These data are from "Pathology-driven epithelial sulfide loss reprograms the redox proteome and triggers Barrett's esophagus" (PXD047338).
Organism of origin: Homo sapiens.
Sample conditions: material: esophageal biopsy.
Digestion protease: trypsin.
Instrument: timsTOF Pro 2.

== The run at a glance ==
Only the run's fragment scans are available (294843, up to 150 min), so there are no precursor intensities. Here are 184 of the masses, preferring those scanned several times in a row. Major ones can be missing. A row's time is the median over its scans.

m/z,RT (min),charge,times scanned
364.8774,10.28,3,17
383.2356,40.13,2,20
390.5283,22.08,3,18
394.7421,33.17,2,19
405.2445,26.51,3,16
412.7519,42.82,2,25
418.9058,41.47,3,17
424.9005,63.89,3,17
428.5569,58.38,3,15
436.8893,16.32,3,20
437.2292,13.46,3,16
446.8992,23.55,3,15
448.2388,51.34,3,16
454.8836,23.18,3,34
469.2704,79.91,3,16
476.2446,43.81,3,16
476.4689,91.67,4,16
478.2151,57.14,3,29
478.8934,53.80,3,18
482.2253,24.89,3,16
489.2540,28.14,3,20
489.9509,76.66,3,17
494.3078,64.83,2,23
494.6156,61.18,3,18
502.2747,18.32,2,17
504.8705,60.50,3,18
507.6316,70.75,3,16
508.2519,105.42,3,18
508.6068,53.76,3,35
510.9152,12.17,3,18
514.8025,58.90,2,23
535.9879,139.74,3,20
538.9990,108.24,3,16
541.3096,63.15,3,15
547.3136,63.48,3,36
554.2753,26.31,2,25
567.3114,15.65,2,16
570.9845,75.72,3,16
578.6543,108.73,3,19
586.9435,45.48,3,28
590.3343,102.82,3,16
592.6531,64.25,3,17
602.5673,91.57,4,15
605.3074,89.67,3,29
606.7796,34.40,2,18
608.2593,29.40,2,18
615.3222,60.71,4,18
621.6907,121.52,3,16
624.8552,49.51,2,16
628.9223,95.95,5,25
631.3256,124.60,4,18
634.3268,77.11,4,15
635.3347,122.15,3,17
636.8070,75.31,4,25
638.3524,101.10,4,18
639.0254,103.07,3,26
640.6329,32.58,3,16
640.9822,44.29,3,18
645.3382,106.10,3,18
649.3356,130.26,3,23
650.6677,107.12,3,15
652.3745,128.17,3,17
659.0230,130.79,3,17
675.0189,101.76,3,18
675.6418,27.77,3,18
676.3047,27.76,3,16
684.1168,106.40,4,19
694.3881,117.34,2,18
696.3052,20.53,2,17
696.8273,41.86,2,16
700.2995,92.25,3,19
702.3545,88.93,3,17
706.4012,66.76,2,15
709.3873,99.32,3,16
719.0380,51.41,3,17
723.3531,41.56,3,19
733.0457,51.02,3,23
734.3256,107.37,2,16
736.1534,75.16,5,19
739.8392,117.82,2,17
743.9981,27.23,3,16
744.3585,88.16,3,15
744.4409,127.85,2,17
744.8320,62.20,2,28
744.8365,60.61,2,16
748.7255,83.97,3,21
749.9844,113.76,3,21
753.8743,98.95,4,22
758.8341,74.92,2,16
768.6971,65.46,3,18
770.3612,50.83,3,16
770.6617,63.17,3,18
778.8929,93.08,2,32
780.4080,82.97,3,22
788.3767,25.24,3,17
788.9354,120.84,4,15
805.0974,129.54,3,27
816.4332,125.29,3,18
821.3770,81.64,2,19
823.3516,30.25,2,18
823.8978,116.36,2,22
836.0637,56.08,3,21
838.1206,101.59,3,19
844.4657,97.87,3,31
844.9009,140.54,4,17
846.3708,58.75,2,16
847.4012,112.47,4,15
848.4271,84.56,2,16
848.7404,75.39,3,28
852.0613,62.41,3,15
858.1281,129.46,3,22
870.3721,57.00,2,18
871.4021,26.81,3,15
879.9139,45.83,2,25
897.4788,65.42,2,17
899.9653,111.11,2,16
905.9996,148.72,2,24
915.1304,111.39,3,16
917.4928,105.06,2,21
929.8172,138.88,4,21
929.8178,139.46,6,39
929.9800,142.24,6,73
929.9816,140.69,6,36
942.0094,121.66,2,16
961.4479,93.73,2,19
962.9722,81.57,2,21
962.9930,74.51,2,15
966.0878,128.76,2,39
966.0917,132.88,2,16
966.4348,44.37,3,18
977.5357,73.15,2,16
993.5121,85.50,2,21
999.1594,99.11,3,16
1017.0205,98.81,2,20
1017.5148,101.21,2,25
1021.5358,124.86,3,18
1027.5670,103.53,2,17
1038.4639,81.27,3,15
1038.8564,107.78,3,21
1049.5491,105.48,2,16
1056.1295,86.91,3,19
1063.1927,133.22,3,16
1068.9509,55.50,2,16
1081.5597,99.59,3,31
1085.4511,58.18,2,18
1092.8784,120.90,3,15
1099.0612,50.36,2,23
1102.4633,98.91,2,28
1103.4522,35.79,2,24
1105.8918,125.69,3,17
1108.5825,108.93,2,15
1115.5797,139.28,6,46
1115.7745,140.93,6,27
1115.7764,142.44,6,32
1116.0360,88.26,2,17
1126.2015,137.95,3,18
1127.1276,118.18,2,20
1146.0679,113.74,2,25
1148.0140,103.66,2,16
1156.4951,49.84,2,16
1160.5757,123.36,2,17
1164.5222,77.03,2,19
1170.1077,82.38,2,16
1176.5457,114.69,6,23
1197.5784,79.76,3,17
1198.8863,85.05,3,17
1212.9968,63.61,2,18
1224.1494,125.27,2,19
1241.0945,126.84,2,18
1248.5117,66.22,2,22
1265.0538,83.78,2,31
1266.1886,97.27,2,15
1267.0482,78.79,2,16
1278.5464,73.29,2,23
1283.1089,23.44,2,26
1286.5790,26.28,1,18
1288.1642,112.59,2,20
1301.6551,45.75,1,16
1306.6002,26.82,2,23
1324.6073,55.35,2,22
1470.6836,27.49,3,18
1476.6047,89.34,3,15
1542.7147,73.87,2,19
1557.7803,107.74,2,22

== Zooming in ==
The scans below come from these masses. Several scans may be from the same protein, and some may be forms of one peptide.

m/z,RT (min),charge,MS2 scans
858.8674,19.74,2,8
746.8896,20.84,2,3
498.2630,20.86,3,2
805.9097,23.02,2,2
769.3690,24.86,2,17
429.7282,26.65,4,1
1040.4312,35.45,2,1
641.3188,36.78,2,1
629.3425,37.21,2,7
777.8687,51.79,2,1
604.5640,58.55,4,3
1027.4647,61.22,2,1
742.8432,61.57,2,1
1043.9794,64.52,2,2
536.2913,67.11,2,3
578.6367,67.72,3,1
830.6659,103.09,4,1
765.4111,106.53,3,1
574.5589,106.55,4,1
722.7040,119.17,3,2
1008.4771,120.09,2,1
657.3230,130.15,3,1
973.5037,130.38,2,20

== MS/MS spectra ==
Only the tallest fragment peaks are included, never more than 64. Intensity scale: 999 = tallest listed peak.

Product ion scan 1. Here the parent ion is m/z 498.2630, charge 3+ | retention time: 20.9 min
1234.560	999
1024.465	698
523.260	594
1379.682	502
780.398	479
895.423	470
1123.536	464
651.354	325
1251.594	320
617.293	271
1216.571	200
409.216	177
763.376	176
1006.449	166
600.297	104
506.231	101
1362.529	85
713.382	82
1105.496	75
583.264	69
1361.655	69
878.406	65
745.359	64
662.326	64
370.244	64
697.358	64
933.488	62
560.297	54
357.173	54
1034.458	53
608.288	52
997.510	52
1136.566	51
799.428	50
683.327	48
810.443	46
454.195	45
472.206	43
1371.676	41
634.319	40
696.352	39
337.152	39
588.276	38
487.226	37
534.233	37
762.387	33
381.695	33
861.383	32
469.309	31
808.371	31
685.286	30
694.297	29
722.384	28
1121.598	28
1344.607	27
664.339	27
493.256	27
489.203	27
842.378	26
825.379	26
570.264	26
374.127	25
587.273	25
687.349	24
Peak annotations: 409.216 y3 | 523.260 y4 | 651.354 y5 | 780.398 y6 | 895.423 y7 | 1024.465 y8 | 1123.536 y9 | 1251.594 y10 | 1379.682 y11 | 370.244 b3 | 469.309 b4 | 713.382 b6 | 506.231 y4-NH3 | 634.319 y5-NH3 | 762.387 y6-H2O | 763.376 y6-NH3 | 381.695 y6-H2O++ | 878.406 y7-NH3 | 1006.449 y8-H2O | 1234.560 y10-NH3 | 617.293 y10-H2O++ | 696.352 b6-NH3 | 357.173 int(QVE)
Proposed peptide: LKQVEDEKNSFR, probability 0.99
From: Myosin-9 (MYH9, P35579)

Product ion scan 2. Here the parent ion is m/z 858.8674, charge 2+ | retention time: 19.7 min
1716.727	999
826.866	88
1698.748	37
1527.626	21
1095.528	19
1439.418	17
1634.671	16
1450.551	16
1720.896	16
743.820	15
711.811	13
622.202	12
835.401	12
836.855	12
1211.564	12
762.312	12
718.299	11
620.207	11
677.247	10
Peak annotations: 835.401 y8 | 1095.528 y10 | 743.820 y13++ | 622.202 b5 | 826.866 parent-CH4SO++ | 1716.727 parent
Proposed peptide: TEM(+15.99)EDLM(+15.99)SSKDDVGK, probability 0.60
From: Myosin-9 (MYH9, P35579), if the peptide is right

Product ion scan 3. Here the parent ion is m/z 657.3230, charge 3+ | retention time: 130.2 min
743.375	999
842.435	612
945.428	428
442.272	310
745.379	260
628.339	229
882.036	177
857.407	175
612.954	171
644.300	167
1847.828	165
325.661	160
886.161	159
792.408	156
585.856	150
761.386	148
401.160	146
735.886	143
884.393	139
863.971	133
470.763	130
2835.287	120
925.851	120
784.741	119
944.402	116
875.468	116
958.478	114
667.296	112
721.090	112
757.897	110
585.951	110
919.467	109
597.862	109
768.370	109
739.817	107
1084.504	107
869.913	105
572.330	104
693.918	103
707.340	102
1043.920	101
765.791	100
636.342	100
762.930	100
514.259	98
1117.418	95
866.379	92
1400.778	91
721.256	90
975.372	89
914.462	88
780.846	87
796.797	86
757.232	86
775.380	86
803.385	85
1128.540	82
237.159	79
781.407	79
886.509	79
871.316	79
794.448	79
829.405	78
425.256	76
Peak annotations: 442.272 y4 | 628.339 y6 | 743.375 y7 | 842.435 y8 | 944.402 b8 | 1128.540 b10 | 425.256 y4-NH3 | 869.913 y16-H2O++
Proposed peptide: VNPTVFFDIAVDGEPLGR with an aluminium ion in place of three protons (+23.958 Da) (unlocalised), probability 0.40
From: Peptidyl-prolyl cis-trans isomerase A (PPIA, P62937), if the peptide is right

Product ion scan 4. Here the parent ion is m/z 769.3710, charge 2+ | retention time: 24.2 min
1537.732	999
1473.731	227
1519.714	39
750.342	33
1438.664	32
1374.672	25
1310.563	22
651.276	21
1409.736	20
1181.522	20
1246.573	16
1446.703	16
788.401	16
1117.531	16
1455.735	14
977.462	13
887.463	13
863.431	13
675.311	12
Peak annotations: 651.276 y5 | 750.342 y6 | 863.431 y7 | 977.462 y8 | 1181.522 y10 | 1310.563 y11 | 1438.664 y12 | 675.311 b6 | 788.401 b7 | 887.463 b8 | 1117.531 y10-CH4SO | 1246.573 y11-CH4SO | 1374.672 y12-CH4SO | 1537.732 parent
Proposed peptide: VKEGM(+15.99)NIVEAM(+15.99)ER, probability 0.90
From: Peptidyl-prolyl cis-trans isomerase A (PPIA, P62937)

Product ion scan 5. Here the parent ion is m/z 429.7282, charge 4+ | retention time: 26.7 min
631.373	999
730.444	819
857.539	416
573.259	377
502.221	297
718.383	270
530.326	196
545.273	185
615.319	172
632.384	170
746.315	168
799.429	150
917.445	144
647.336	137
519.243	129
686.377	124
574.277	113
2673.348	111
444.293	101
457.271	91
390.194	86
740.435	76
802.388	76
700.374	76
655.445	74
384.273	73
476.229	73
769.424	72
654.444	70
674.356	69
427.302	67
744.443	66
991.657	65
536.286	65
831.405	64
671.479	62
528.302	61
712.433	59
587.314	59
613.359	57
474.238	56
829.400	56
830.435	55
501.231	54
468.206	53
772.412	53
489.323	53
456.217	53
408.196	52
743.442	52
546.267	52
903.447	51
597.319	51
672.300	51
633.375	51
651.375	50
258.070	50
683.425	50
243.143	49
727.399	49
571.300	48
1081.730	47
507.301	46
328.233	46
Peak annotations: 390.194 y3 | 519.243 y4 | 647.336 y5 | 718.383 y6 | 573.259 b5 | 799.429 b7 | 501.231 y4-H2O | 502.221 y4-NH3 | 700.374 y6-H2O | 829.400 y7-NH3
Proposed peptide: ASREEILAQAKENEK, probability 0.90
From: Myosin-9 (MYH9, P35579)

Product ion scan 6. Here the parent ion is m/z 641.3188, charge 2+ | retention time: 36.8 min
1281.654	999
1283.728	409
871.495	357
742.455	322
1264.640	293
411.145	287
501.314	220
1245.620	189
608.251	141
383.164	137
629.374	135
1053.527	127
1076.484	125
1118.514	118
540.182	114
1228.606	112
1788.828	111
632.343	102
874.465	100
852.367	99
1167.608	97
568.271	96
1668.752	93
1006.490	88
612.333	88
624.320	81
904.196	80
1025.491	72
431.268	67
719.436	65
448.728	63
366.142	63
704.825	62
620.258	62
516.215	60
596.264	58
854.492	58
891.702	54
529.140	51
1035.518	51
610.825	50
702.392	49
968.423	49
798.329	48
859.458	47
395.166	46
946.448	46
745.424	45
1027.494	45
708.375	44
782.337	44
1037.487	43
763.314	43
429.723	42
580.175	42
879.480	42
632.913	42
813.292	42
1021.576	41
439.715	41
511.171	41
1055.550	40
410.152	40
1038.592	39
Peak annotations: 501.314 y5 | 629.374 y6 | 742.455 y7 | 871.495 y8 | 411.145 b3 | 540.182 b4 | 852.367 b7 | 568.271 y10-H2O++ | 763.314 b6-H2O
Proposed peptide: KEEELQAALAR with an aluminium ion in place of three protons (+23.958 Da); the site is not settled, probability 0.90
From: Myosin-9 (MYH9, P35579) (or a close relative)

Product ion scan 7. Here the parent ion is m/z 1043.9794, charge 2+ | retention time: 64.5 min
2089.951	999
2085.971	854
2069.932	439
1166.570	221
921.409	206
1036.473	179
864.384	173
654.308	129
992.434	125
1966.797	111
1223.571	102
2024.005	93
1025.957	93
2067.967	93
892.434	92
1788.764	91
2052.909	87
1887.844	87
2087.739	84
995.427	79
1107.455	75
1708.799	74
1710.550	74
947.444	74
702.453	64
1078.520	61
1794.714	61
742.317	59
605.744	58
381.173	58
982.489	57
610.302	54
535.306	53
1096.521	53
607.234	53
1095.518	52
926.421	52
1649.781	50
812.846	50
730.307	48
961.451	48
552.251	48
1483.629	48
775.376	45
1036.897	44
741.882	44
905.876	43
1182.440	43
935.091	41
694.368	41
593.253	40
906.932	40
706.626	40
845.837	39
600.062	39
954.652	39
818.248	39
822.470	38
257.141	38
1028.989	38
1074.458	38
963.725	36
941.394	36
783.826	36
Peak annotations: 381.173 y3 | 552.251 y5 | 864.384 y8 | 921.409 y9 | 992.434 y10 | 1095.518 b11 | 1166.570 b12 | 1223.571 b13 | 1649.781 b17 | 961.451 b20++ | 892.434 b9-H2O | 1078.520 b11-NH3 | 1096.521 b11 M+1
Proposed peptide: HTGPGILSM(+15.99)ANAGPNTNGSQF, probability 0.55; or HTGP(+15.99)GILSMANAGPNTNGSQF, probability 0.35
The fragments leave the site open.
From: Peptidyl-prolyl cis-trans isomerase A (PPIA, P62937)

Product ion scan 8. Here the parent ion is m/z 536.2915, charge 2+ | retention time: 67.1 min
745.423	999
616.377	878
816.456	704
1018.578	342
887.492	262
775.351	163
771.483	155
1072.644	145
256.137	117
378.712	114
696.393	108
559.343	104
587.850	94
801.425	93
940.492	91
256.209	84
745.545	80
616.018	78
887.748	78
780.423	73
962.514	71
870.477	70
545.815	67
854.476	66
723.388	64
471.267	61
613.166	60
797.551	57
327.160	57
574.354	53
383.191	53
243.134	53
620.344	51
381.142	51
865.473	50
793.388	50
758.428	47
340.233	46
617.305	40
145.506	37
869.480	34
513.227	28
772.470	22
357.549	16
Peak annotations: 616.377 y6 | 745.423 y7 | 816.456 y8 | 887.492 y9 | 327.160 b4 | 513.227 b6 | 869.480 y9-H2O | 870.477 y9-NH3
Proposed peptide: (+42.01)-AAAAEGVLATR, probability 0.99
From: Biogenesis of lysosome-related organelles complex 1 subunit 2 (BLOC1S2, Q6QNY1)

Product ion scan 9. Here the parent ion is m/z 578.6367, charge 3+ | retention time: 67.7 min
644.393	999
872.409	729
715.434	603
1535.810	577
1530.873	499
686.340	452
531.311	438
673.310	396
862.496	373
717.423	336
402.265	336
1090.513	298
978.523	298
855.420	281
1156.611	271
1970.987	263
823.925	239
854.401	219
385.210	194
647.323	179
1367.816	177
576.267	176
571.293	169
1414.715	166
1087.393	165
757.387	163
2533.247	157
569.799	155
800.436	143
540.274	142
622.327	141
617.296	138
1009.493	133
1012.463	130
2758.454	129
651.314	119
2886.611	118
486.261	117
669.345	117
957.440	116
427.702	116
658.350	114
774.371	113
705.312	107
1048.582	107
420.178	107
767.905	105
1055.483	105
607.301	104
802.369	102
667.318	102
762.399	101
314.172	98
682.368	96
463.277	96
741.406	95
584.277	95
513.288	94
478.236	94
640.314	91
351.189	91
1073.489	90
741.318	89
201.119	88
Peak annotations: 402.265 y4 | 531.311 y5 | 644.393 y6 | 715.434 y7 | 862.496 y8 | 1048.582 y10 | 767.905 y14++ | 686.340 b6 | 757.387 b7 | 872.409 b8 | 1090.513 b10 | 201.119 y2-NH3 | 540.274 b5-H2O | 854.401 b8-H2O | 427.702 b8-H2O++ | 1073.489 b10-NH3 | 658.350 a6 | 314.172 int(ALE)
Proposed peptide: AQTKEQADFALEALAK, probability 0.50; or AQTKEQADFAIEALAK, probability 0.50
Leucine and isoleucine cannot be told apart here.
From: Myosin-9 (MYH9, P35579) (or a close relative)

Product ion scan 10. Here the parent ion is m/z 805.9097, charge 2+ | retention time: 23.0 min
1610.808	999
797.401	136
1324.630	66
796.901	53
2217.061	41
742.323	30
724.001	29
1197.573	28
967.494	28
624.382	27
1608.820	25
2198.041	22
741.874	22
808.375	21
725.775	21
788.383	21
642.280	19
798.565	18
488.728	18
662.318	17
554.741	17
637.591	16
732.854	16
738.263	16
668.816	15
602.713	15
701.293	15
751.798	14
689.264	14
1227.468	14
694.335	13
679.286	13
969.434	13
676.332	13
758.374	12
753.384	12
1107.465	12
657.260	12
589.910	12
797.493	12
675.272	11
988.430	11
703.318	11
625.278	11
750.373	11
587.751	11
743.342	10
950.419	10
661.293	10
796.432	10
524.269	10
Peak annotations: 624.382 y5 | 967.494 y8 | 1197.573 y10 | 758.374 b7 | 732.854 b13++ | 969.434 b9-H2O | 1107.465 b10-NH3 | 796.901 parent-H2O++ | 797.401 parent-NH3++ | 1610.808 parent
Proposed peptide: EGVKTENNDHINLK, probability 0.90
From: Small ubiquitin-related modifier 2 (SUMO2, P61956)

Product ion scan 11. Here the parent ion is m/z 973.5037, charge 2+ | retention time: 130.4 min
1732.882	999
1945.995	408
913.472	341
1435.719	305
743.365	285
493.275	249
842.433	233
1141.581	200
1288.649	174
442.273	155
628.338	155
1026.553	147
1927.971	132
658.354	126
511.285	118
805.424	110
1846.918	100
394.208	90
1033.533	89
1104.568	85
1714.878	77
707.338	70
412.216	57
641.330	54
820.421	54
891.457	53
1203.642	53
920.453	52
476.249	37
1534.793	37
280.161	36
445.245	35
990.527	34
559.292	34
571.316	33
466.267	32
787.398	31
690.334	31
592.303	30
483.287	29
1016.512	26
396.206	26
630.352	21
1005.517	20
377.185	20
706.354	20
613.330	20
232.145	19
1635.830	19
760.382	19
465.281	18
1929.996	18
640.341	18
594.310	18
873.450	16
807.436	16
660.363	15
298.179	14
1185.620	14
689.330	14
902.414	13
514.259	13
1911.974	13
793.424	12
Peak annotations: 442.273 y4 | 571.316 y5 | 628.338 y6 | 743.365 y7 | 842.433 y8 | 913.472 y9 | 1026.553 y10 | 1141.581 y11 | 1288.649 y12 | 1435.719 y13 | 1534.793 y14 | 1635.830 y15 | 1732.882 y16 | 1846.918 y17 | 412.216 b4 | 511.285 b5 | 658.354 b6 | 805.424 b7 | 920.453 b8 | 1033.533 b9 | 1104.568 b10 | 1203.642 b11 | 1714.878 b16 | 394.208 b4-H2O | 493.275 b5-H2O | 640.341 b6-H2O | 641.330 b6-NH3 | 1016.512 b9-NH3 | 1185.620 b11-H2O | 483.287 a5 | 1945.995 parent | 445.245 int(PTVF) | 707.338 int(PTVFFD)
Proposed peptide: VNPTVFFDIAVDGEPLGR, probability 0.99
From: Peptidyl-prolyl cis-trans isomerase A (PPIA, P62937)

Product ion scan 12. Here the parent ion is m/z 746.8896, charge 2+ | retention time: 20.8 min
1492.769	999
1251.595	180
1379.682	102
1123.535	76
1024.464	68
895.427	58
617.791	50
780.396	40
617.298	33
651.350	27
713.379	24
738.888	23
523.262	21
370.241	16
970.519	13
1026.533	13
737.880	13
The same neutral mass as scan 1, at another charge and at about the same time. Shared peaks include that scan's y4, y5, y6, y7, y8, y9, y10 and y11.
Peak annotations: 523.262 y4 | 651.350 y5 | 780.396 y6 | 895.427 y7 | 1024.464 y8 | 1123.535 y9 | 1251.595 y10 | 1379.682 y11 | 370.241 b3 | 713.379 b6 | 970.519 b8 | 617.298 y10-H2O++ | 617.791 y10-NH3++ | 737.880 parent-H2O++ | 1492.769 parent
Proposed peptide: LKQVEDEKNSFR, probability 0.99
From: Myosin-9 (MYH9, P35579)

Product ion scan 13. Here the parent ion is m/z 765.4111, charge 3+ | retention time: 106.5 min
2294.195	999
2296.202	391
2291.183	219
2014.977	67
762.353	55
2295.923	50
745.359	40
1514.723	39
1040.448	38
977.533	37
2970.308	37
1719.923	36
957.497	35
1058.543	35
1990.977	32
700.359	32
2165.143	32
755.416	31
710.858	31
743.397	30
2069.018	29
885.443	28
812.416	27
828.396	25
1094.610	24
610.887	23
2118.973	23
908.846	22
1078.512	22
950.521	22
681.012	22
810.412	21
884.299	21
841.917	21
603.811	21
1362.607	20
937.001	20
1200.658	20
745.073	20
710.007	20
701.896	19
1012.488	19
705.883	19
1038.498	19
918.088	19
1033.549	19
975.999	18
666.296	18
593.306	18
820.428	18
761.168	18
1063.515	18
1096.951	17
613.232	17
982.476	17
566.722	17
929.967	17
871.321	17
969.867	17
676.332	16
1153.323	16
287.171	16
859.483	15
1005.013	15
Peak annotations: 859.483 y15++ | 745.359 b7 | 957.497 b9 | 705.883 b13++ | 287.171 a3 | 2294.195 parent
Proposed peptide: KEGFDPAIVKDPLFYLDAQK, probability 0.60
From: Long-chain fatty acid transport protein 4 (SLC27A4, Q6P1M0), if the peptide is right

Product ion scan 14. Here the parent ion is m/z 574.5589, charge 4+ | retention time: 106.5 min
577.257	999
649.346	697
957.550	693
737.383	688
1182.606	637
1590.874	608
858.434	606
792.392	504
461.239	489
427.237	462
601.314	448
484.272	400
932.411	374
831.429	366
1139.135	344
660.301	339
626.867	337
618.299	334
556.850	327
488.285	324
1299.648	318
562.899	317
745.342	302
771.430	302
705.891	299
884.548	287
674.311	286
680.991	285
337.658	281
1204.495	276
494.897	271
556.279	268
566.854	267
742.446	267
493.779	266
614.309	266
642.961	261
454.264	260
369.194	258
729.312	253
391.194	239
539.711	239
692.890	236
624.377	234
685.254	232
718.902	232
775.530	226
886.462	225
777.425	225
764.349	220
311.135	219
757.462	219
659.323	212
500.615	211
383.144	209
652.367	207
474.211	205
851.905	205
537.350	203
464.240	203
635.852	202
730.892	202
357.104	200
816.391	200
Peak annotations: 461.239 y4 | 737.383 y6 | 369.194 y6++ | 718.902 y12++ | 577.257 b5 | 674.311 b6 | 337.658 b6++ | 745.342 b7 | 858.434 b8 | 649.346 b12++ | 705.891 b13++ | 1182.606 b11-H2O | 454.264 int(KDPL)
Proposed peptide: KEGFDPAIVKDPLFYLDAQK isolated at M+1, probability 0.85
From: Long-chain fatty acid transport protein 4 (SLC27A4, Q6P1M0)

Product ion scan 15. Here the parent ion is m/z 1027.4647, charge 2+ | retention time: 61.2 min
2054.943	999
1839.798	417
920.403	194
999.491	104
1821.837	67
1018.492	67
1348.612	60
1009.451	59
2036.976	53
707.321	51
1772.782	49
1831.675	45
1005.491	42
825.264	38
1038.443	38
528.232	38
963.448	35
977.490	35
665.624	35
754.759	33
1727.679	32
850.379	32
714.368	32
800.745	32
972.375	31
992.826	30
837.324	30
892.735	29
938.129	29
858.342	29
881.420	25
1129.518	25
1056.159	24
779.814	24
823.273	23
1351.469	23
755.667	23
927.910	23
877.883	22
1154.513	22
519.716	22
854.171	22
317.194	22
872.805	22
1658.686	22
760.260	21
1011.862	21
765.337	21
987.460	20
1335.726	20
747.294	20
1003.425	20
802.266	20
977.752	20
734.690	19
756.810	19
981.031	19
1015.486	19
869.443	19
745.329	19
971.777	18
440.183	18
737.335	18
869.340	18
Peak annotations: 317.194 y3 | 707.321 y7 | 1154.513 y11 | 1839.798 y18 | 920.403 y18++ | 987.460 b10 | 528.232 int(PDSDI)
Proposed peptide: TIPDSDISASSSWSDSTAAR, probability 0.90
From: Epithelial discoidin domain-containing receptor 1 (DDR1, Q08345)

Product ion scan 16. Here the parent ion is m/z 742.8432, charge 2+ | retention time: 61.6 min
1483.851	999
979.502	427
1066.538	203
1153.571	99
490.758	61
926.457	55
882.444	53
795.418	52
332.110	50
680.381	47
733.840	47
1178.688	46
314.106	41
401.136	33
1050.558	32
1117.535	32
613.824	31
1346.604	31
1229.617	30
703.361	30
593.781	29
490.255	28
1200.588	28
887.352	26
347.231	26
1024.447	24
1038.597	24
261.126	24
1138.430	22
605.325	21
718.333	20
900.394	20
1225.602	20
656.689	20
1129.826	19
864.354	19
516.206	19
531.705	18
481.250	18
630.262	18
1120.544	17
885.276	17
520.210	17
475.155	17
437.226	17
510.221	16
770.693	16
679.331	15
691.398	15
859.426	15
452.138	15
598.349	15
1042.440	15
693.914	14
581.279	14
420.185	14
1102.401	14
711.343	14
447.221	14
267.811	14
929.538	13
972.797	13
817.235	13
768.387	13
Peak annotations: 347.231 y3 | 680.381 y6 | 795.418 y7 | 882.444 y8 | 979.502 y9 | 490.255 y9++ | 1066.538 y10 | 1153.571 y11 | 332.110 b3 | 1138.430 b11 | 481.250 y9-H2O++ | 401.136 b4-H2O | 733.840 parent-H2O++
Proposed peptide: DSESSPSDFSVSLK, probability 0.90
From: Cytoplasmic protein NCK2 (NCK2, O43639)

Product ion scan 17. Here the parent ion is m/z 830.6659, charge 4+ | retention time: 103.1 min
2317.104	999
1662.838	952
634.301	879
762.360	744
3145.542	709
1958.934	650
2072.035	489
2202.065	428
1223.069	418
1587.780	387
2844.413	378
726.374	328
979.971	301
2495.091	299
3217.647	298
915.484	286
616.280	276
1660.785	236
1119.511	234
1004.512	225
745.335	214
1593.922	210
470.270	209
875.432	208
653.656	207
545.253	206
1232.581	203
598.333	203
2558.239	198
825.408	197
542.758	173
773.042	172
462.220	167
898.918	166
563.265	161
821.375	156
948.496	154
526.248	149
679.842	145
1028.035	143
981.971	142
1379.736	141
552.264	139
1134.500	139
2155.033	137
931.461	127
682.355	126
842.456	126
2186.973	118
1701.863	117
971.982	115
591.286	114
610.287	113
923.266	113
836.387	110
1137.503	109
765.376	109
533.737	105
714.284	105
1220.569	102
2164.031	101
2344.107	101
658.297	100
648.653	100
Peak annotations: 462.220 y4 | 563.265 y5 | 634.301 y6 | 762.360 y7 | 875.432 y8 | 1119.511 y10 | 2495.091 y21 | 470.270 b4 | 598.333 b5 | 679.842 b11++ | 1587.780 b13 | 1958.934 b16 | 979.971 b16++ | 653.656 b16+++ | 2072.035 b17 | 1223.069 b20++ | 2558.239 b21 | 545.253 y5-H2O | 745.335 y7-NH3 | 616.280 y11-NH3++
Proposed peptide: RALEQQVEEM(+15.99)KTQLEELEDELQATEDAK, probability 0.90
From: Myosin-9 (MYH9, P35579)

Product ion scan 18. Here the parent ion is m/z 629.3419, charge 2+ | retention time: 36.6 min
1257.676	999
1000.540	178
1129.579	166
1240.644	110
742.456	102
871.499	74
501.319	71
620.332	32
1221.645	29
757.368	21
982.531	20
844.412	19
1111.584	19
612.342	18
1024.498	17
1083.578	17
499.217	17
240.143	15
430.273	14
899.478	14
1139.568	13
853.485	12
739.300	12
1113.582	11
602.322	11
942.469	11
Relative to scan 6, the neutral mass is about 23.95 Da lighter. The peaks in common include scan 6's y5, y7 and y8.
Peak annotations: 430.273 y4 | 501.319 y5 | 742.456 y7 | 871.499 y8 | 1000.540 y9 | 1129.579 y10 | 757.368 b6 | 1083.578 b10 | 612.342 y6-NH3 | 853.485 y8-H2O | 982.531 y9-H2O | 1111.584 y10-H2O | 620.332 parent-H2O++ | 1257.676 parent
Proposed peptide: KEEELQAALAR, probability 0.99
From: Myosin-9 (MYH9, P35579) (or a close relative)

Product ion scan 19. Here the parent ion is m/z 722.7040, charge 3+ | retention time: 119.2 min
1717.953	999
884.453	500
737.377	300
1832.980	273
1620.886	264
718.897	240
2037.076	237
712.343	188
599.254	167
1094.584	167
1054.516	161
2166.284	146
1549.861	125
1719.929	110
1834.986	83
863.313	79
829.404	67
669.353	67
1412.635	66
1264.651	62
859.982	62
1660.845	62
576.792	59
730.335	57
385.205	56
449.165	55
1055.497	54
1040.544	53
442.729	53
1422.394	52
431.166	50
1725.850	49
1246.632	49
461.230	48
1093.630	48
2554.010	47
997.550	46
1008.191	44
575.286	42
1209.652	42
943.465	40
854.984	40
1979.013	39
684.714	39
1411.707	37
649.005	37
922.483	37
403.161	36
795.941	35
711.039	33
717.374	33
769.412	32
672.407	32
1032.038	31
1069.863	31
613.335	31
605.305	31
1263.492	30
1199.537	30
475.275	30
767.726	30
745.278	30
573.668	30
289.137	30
Peak annotations: 461.230 y4 | 737.377 y6 | 884.453 y7 | 442.729 y7++ | 997.550 y8 | 1094.584 y9 | 605.305 y10++ | 669.353 y11++ | 718.897 y12++ | 1549.861 y13 | 1620.886 y14 | 1717.953 y15 | 1832.980 y16 | 2037.076 y18 | 449.165 b4 | 730.335 b7 | 829.404 b8 | 599.254 b6-H2O | 712.343 b7-H2O | 1054.516 b10-H2O | 1055.497 b10-NH3 | 576.792 b11-NH3++ | 1264.651 b12-H2O | 1411.707 b13-H2O
Proposed peptide: EGFDPAIVKDPLFYLDAQK, probability 0.99
From: Long-chain fatty acid transport protein 4 (SLC27A4, Q6P1M0)

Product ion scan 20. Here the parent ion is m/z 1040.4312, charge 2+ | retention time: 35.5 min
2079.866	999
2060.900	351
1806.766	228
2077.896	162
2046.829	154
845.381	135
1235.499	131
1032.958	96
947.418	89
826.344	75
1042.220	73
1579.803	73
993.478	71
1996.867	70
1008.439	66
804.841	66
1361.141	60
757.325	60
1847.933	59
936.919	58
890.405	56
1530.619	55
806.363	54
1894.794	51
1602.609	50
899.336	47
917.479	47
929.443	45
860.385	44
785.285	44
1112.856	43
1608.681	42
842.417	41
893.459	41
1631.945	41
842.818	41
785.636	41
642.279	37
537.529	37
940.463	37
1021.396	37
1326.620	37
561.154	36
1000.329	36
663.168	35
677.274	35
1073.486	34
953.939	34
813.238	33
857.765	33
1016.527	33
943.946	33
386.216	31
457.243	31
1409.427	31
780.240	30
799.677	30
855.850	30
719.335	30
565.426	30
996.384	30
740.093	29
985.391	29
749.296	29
Peak annotations: 677.274 y7 | 845.381 y9 | 1008.439 y10 | 1608.681 y16 | 804.841 y16++ | 1806.766 y18 | 947.418 y19++ | 757.325 b8 | 1235.499 b12 | 2079.866 parent
Proposed peptide: DASPTPSTDAEYPAN(+0.98)GSGADR, probability 0.55
From: Cytoplasmic protein NCK2 (NCK2, O43639), if the peptide is right

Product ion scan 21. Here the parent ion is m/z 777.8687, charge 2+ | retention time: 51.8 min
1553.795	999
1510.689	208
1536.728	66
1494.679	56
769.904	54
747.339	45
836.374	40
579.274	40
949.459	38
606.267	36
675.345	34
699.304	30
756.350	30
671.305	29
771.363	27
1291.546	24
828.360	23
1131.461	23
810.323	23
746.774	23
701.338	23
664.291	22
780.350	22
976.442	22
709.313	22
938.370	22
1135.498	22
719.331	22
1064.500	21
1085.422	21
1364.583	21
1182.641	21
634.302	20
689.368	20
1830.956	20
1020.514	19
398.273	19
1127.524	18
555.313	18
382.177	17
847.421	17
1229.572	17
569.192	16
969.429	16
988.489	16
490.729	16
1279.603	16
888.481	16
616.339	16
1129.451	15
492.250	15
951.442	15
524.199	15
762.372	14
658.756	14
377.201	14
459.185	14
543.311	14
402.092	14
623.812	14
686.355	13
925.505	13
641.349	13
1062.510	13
Peak annotations: 377.201 y3 | 606.267 y5 | 847.421 y7 | 976.442 y8 | 1129.451 y9 | 579.274 b5 | 836.374 b7 | 949.459 b8 | 1064.500 b9 | 701.338 y6-H2O
Proposed peptide: IAQLEEQLDNETK and an aluminium ion in place of three protons (+23.958 Da), position not fixed by the fragments, probability 0.40
From: Myosin-9 (MYH9, P35579), if the peptide is right

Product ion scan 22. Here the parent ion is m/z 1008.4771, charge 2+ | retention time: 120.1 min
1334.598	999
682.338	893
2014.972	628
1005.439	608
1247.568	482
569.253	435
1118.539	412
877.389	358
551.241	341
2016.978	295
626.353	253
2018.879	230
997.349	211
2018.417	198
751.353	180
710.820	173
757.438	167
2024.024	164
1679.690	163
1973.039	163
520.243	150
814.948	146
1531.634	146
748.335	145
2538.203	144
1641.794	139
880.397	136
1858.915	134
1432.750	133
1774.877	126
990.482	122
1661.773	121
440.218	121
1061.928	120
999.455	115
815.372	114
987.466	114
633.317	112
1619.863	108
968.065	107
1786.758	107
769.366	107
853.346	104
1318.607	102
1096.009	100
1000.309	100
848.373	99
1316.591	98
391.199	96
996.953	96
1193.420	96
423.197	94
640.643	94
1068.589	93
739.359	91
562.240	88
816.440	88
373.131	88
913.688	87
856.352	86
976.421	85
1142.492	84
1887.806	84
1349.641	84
Peak annotations: 391.199 y3 | 520.243 y4 | 633.317 y5 | 748.335 y6 | 877.389 y7 | 1005.439 y8 | 1118.539 y9 | 1247.568 y10 | 1334.598 y11 | 569.253 b5 | 682.338 b6 | 769.366 b7 | 1316.591 y11-H2O | 551.241 b5-H2O | 751.353 b7-H2O | 880.397 b8-H2O | 999.455 parent-H2O++ | 373.131 int(QED)
Proposed peptide: (-18.01)-ELESQISELQEDLESER, probability 0.65
From: Myosin-9 (MYH9, P35579), if the peptide is right

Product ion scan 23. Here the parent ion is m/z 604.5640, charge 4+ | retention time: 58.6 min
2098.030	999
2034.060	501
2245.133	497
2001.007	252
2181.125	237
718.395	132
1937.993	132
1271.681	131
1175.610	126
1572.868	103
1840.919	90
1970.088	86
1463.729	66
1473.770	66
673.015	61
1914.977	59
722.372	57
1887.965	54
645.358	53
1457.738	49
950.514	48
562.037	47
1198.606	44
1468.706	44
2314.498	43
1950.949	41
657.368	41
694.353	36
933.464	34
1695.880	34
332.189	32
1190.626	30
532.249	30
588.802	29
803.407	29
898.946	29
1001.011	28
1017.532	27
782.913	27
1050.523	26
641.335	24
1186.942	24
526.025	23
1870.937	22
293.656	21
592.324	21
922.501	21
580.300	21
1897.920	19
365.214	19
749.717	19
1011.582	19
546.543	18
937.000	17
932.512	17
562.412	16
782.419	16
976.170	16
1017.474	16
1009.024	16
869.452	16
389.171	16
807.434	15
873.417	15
Peak annotations: none made
Proposed peptide: none found

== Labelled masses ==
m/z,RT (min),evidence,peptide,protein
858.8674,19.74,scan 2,TEM(+15.99)EDLM(+15.99)SSKDDVGK (uncertain),"MYH9, if the peptide is right"
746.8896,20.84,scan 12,LKQVEDEKNSFR,MYH9
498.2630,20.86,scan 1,LKQVEDEKNSFR,MYH9
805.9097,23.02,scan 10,EGVKTENNDHINLK,SUMO2
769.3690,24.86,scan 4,VKEGM(+15.99)NIVEAM(+15.99)ER,PPIA
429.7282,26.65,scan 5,ASREEILAQAKENEK,MYH9
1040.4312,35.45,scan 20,DASPTPSTDAEYPAN(+0.98)GSGADR (uncertain),"NCK2, if the peptide is right"
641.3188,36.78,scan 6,"KEEELQAALAR and an aluminium ion in place of three protons (+23.958 Da), position not fixed by the fragments",MYH9 (or a close relative)
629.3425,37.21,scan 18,KEEELQAALAR,MYH9 (or a close relative)
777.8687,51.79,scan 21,IAQLEEQLDNETK + an aluminium ion in place of three protons (+23.958 Da) (site open) (only a guess),"MYH9, if the peptide is right"
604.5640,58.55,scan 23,no label,-
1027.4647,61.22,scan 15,TIPDSDISASSSWSDSTAAR,DDR1
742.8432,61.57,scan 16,DSESSPSDFSVSLK,NCK2
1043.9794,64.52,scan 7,HTGPGILSM(+15.99)ANAGPNTNGSQF (site uncertain),PPIA
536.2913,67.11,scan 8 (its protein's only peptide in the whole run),(+42.01)-AAAAEGVLATR,BLOC1S2 (rests on one peptide)
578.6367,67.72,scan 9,AQTKEQADFALEALAK (I or L uncertain),MYH9 (or a close relative)
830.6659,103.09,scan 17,RALEQQVEEM(+15.99)KTQLEELEDELQATEDAK,MYH9
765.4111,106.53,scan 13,KEGFDPAIVKDPLFYLDAQK (uncertain),"SLC27A4, if the peptide is right"
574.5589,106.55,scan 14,KEGFDPAIVKDPLFYLDAQK isolated at M+1,SLC27A4
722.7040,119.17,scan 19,EGFDPAIVKDPLFYLDAQK,SLC27A4
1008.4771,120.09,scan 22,(-18.01)-ELESQISELQEDLESER (uncertain),"MYH9, if the peptide is right"
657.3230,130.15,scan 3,"VNPTVFFDIAVDGEPLGR and an aluminium ion in place of three protons (+23.958 Da), position not fixed by the fragments (only a guess)","PPIA, if the peptide is right"
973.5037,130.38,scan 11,VNPTVFFDIAVDGEPLGR,PPIA

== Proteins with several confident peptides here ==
- Scans 1, 5, 6, 9, 12, 17 and 18: 5 peptides of Myosin-9 (MYH9, P35579). These scans cover residues 404-419, 1081-1091, 1331-1342, 1528-1555 and 1659-1673 of its 1960 residues. 2 of the peptides could also come from a close relative. Scans 2, 21 and 22 may belong here too.
- Scans 4, 7 and 11: 3 peptides of Peptidyl-prolyl cis-trans isomerase A (PPIA, P62937). These scans cover residues 2-19, 92-112 and 132-144 of its 165 residues. Scan 3 may belong here too.
- Scans 14 and 19: 2 peptides of Long-chain fatty acid transport protein 4 (SLC27A4, Q6P1M0). These scans cover residues 603-622 of its 643 residues. Scan 13 may belong here too.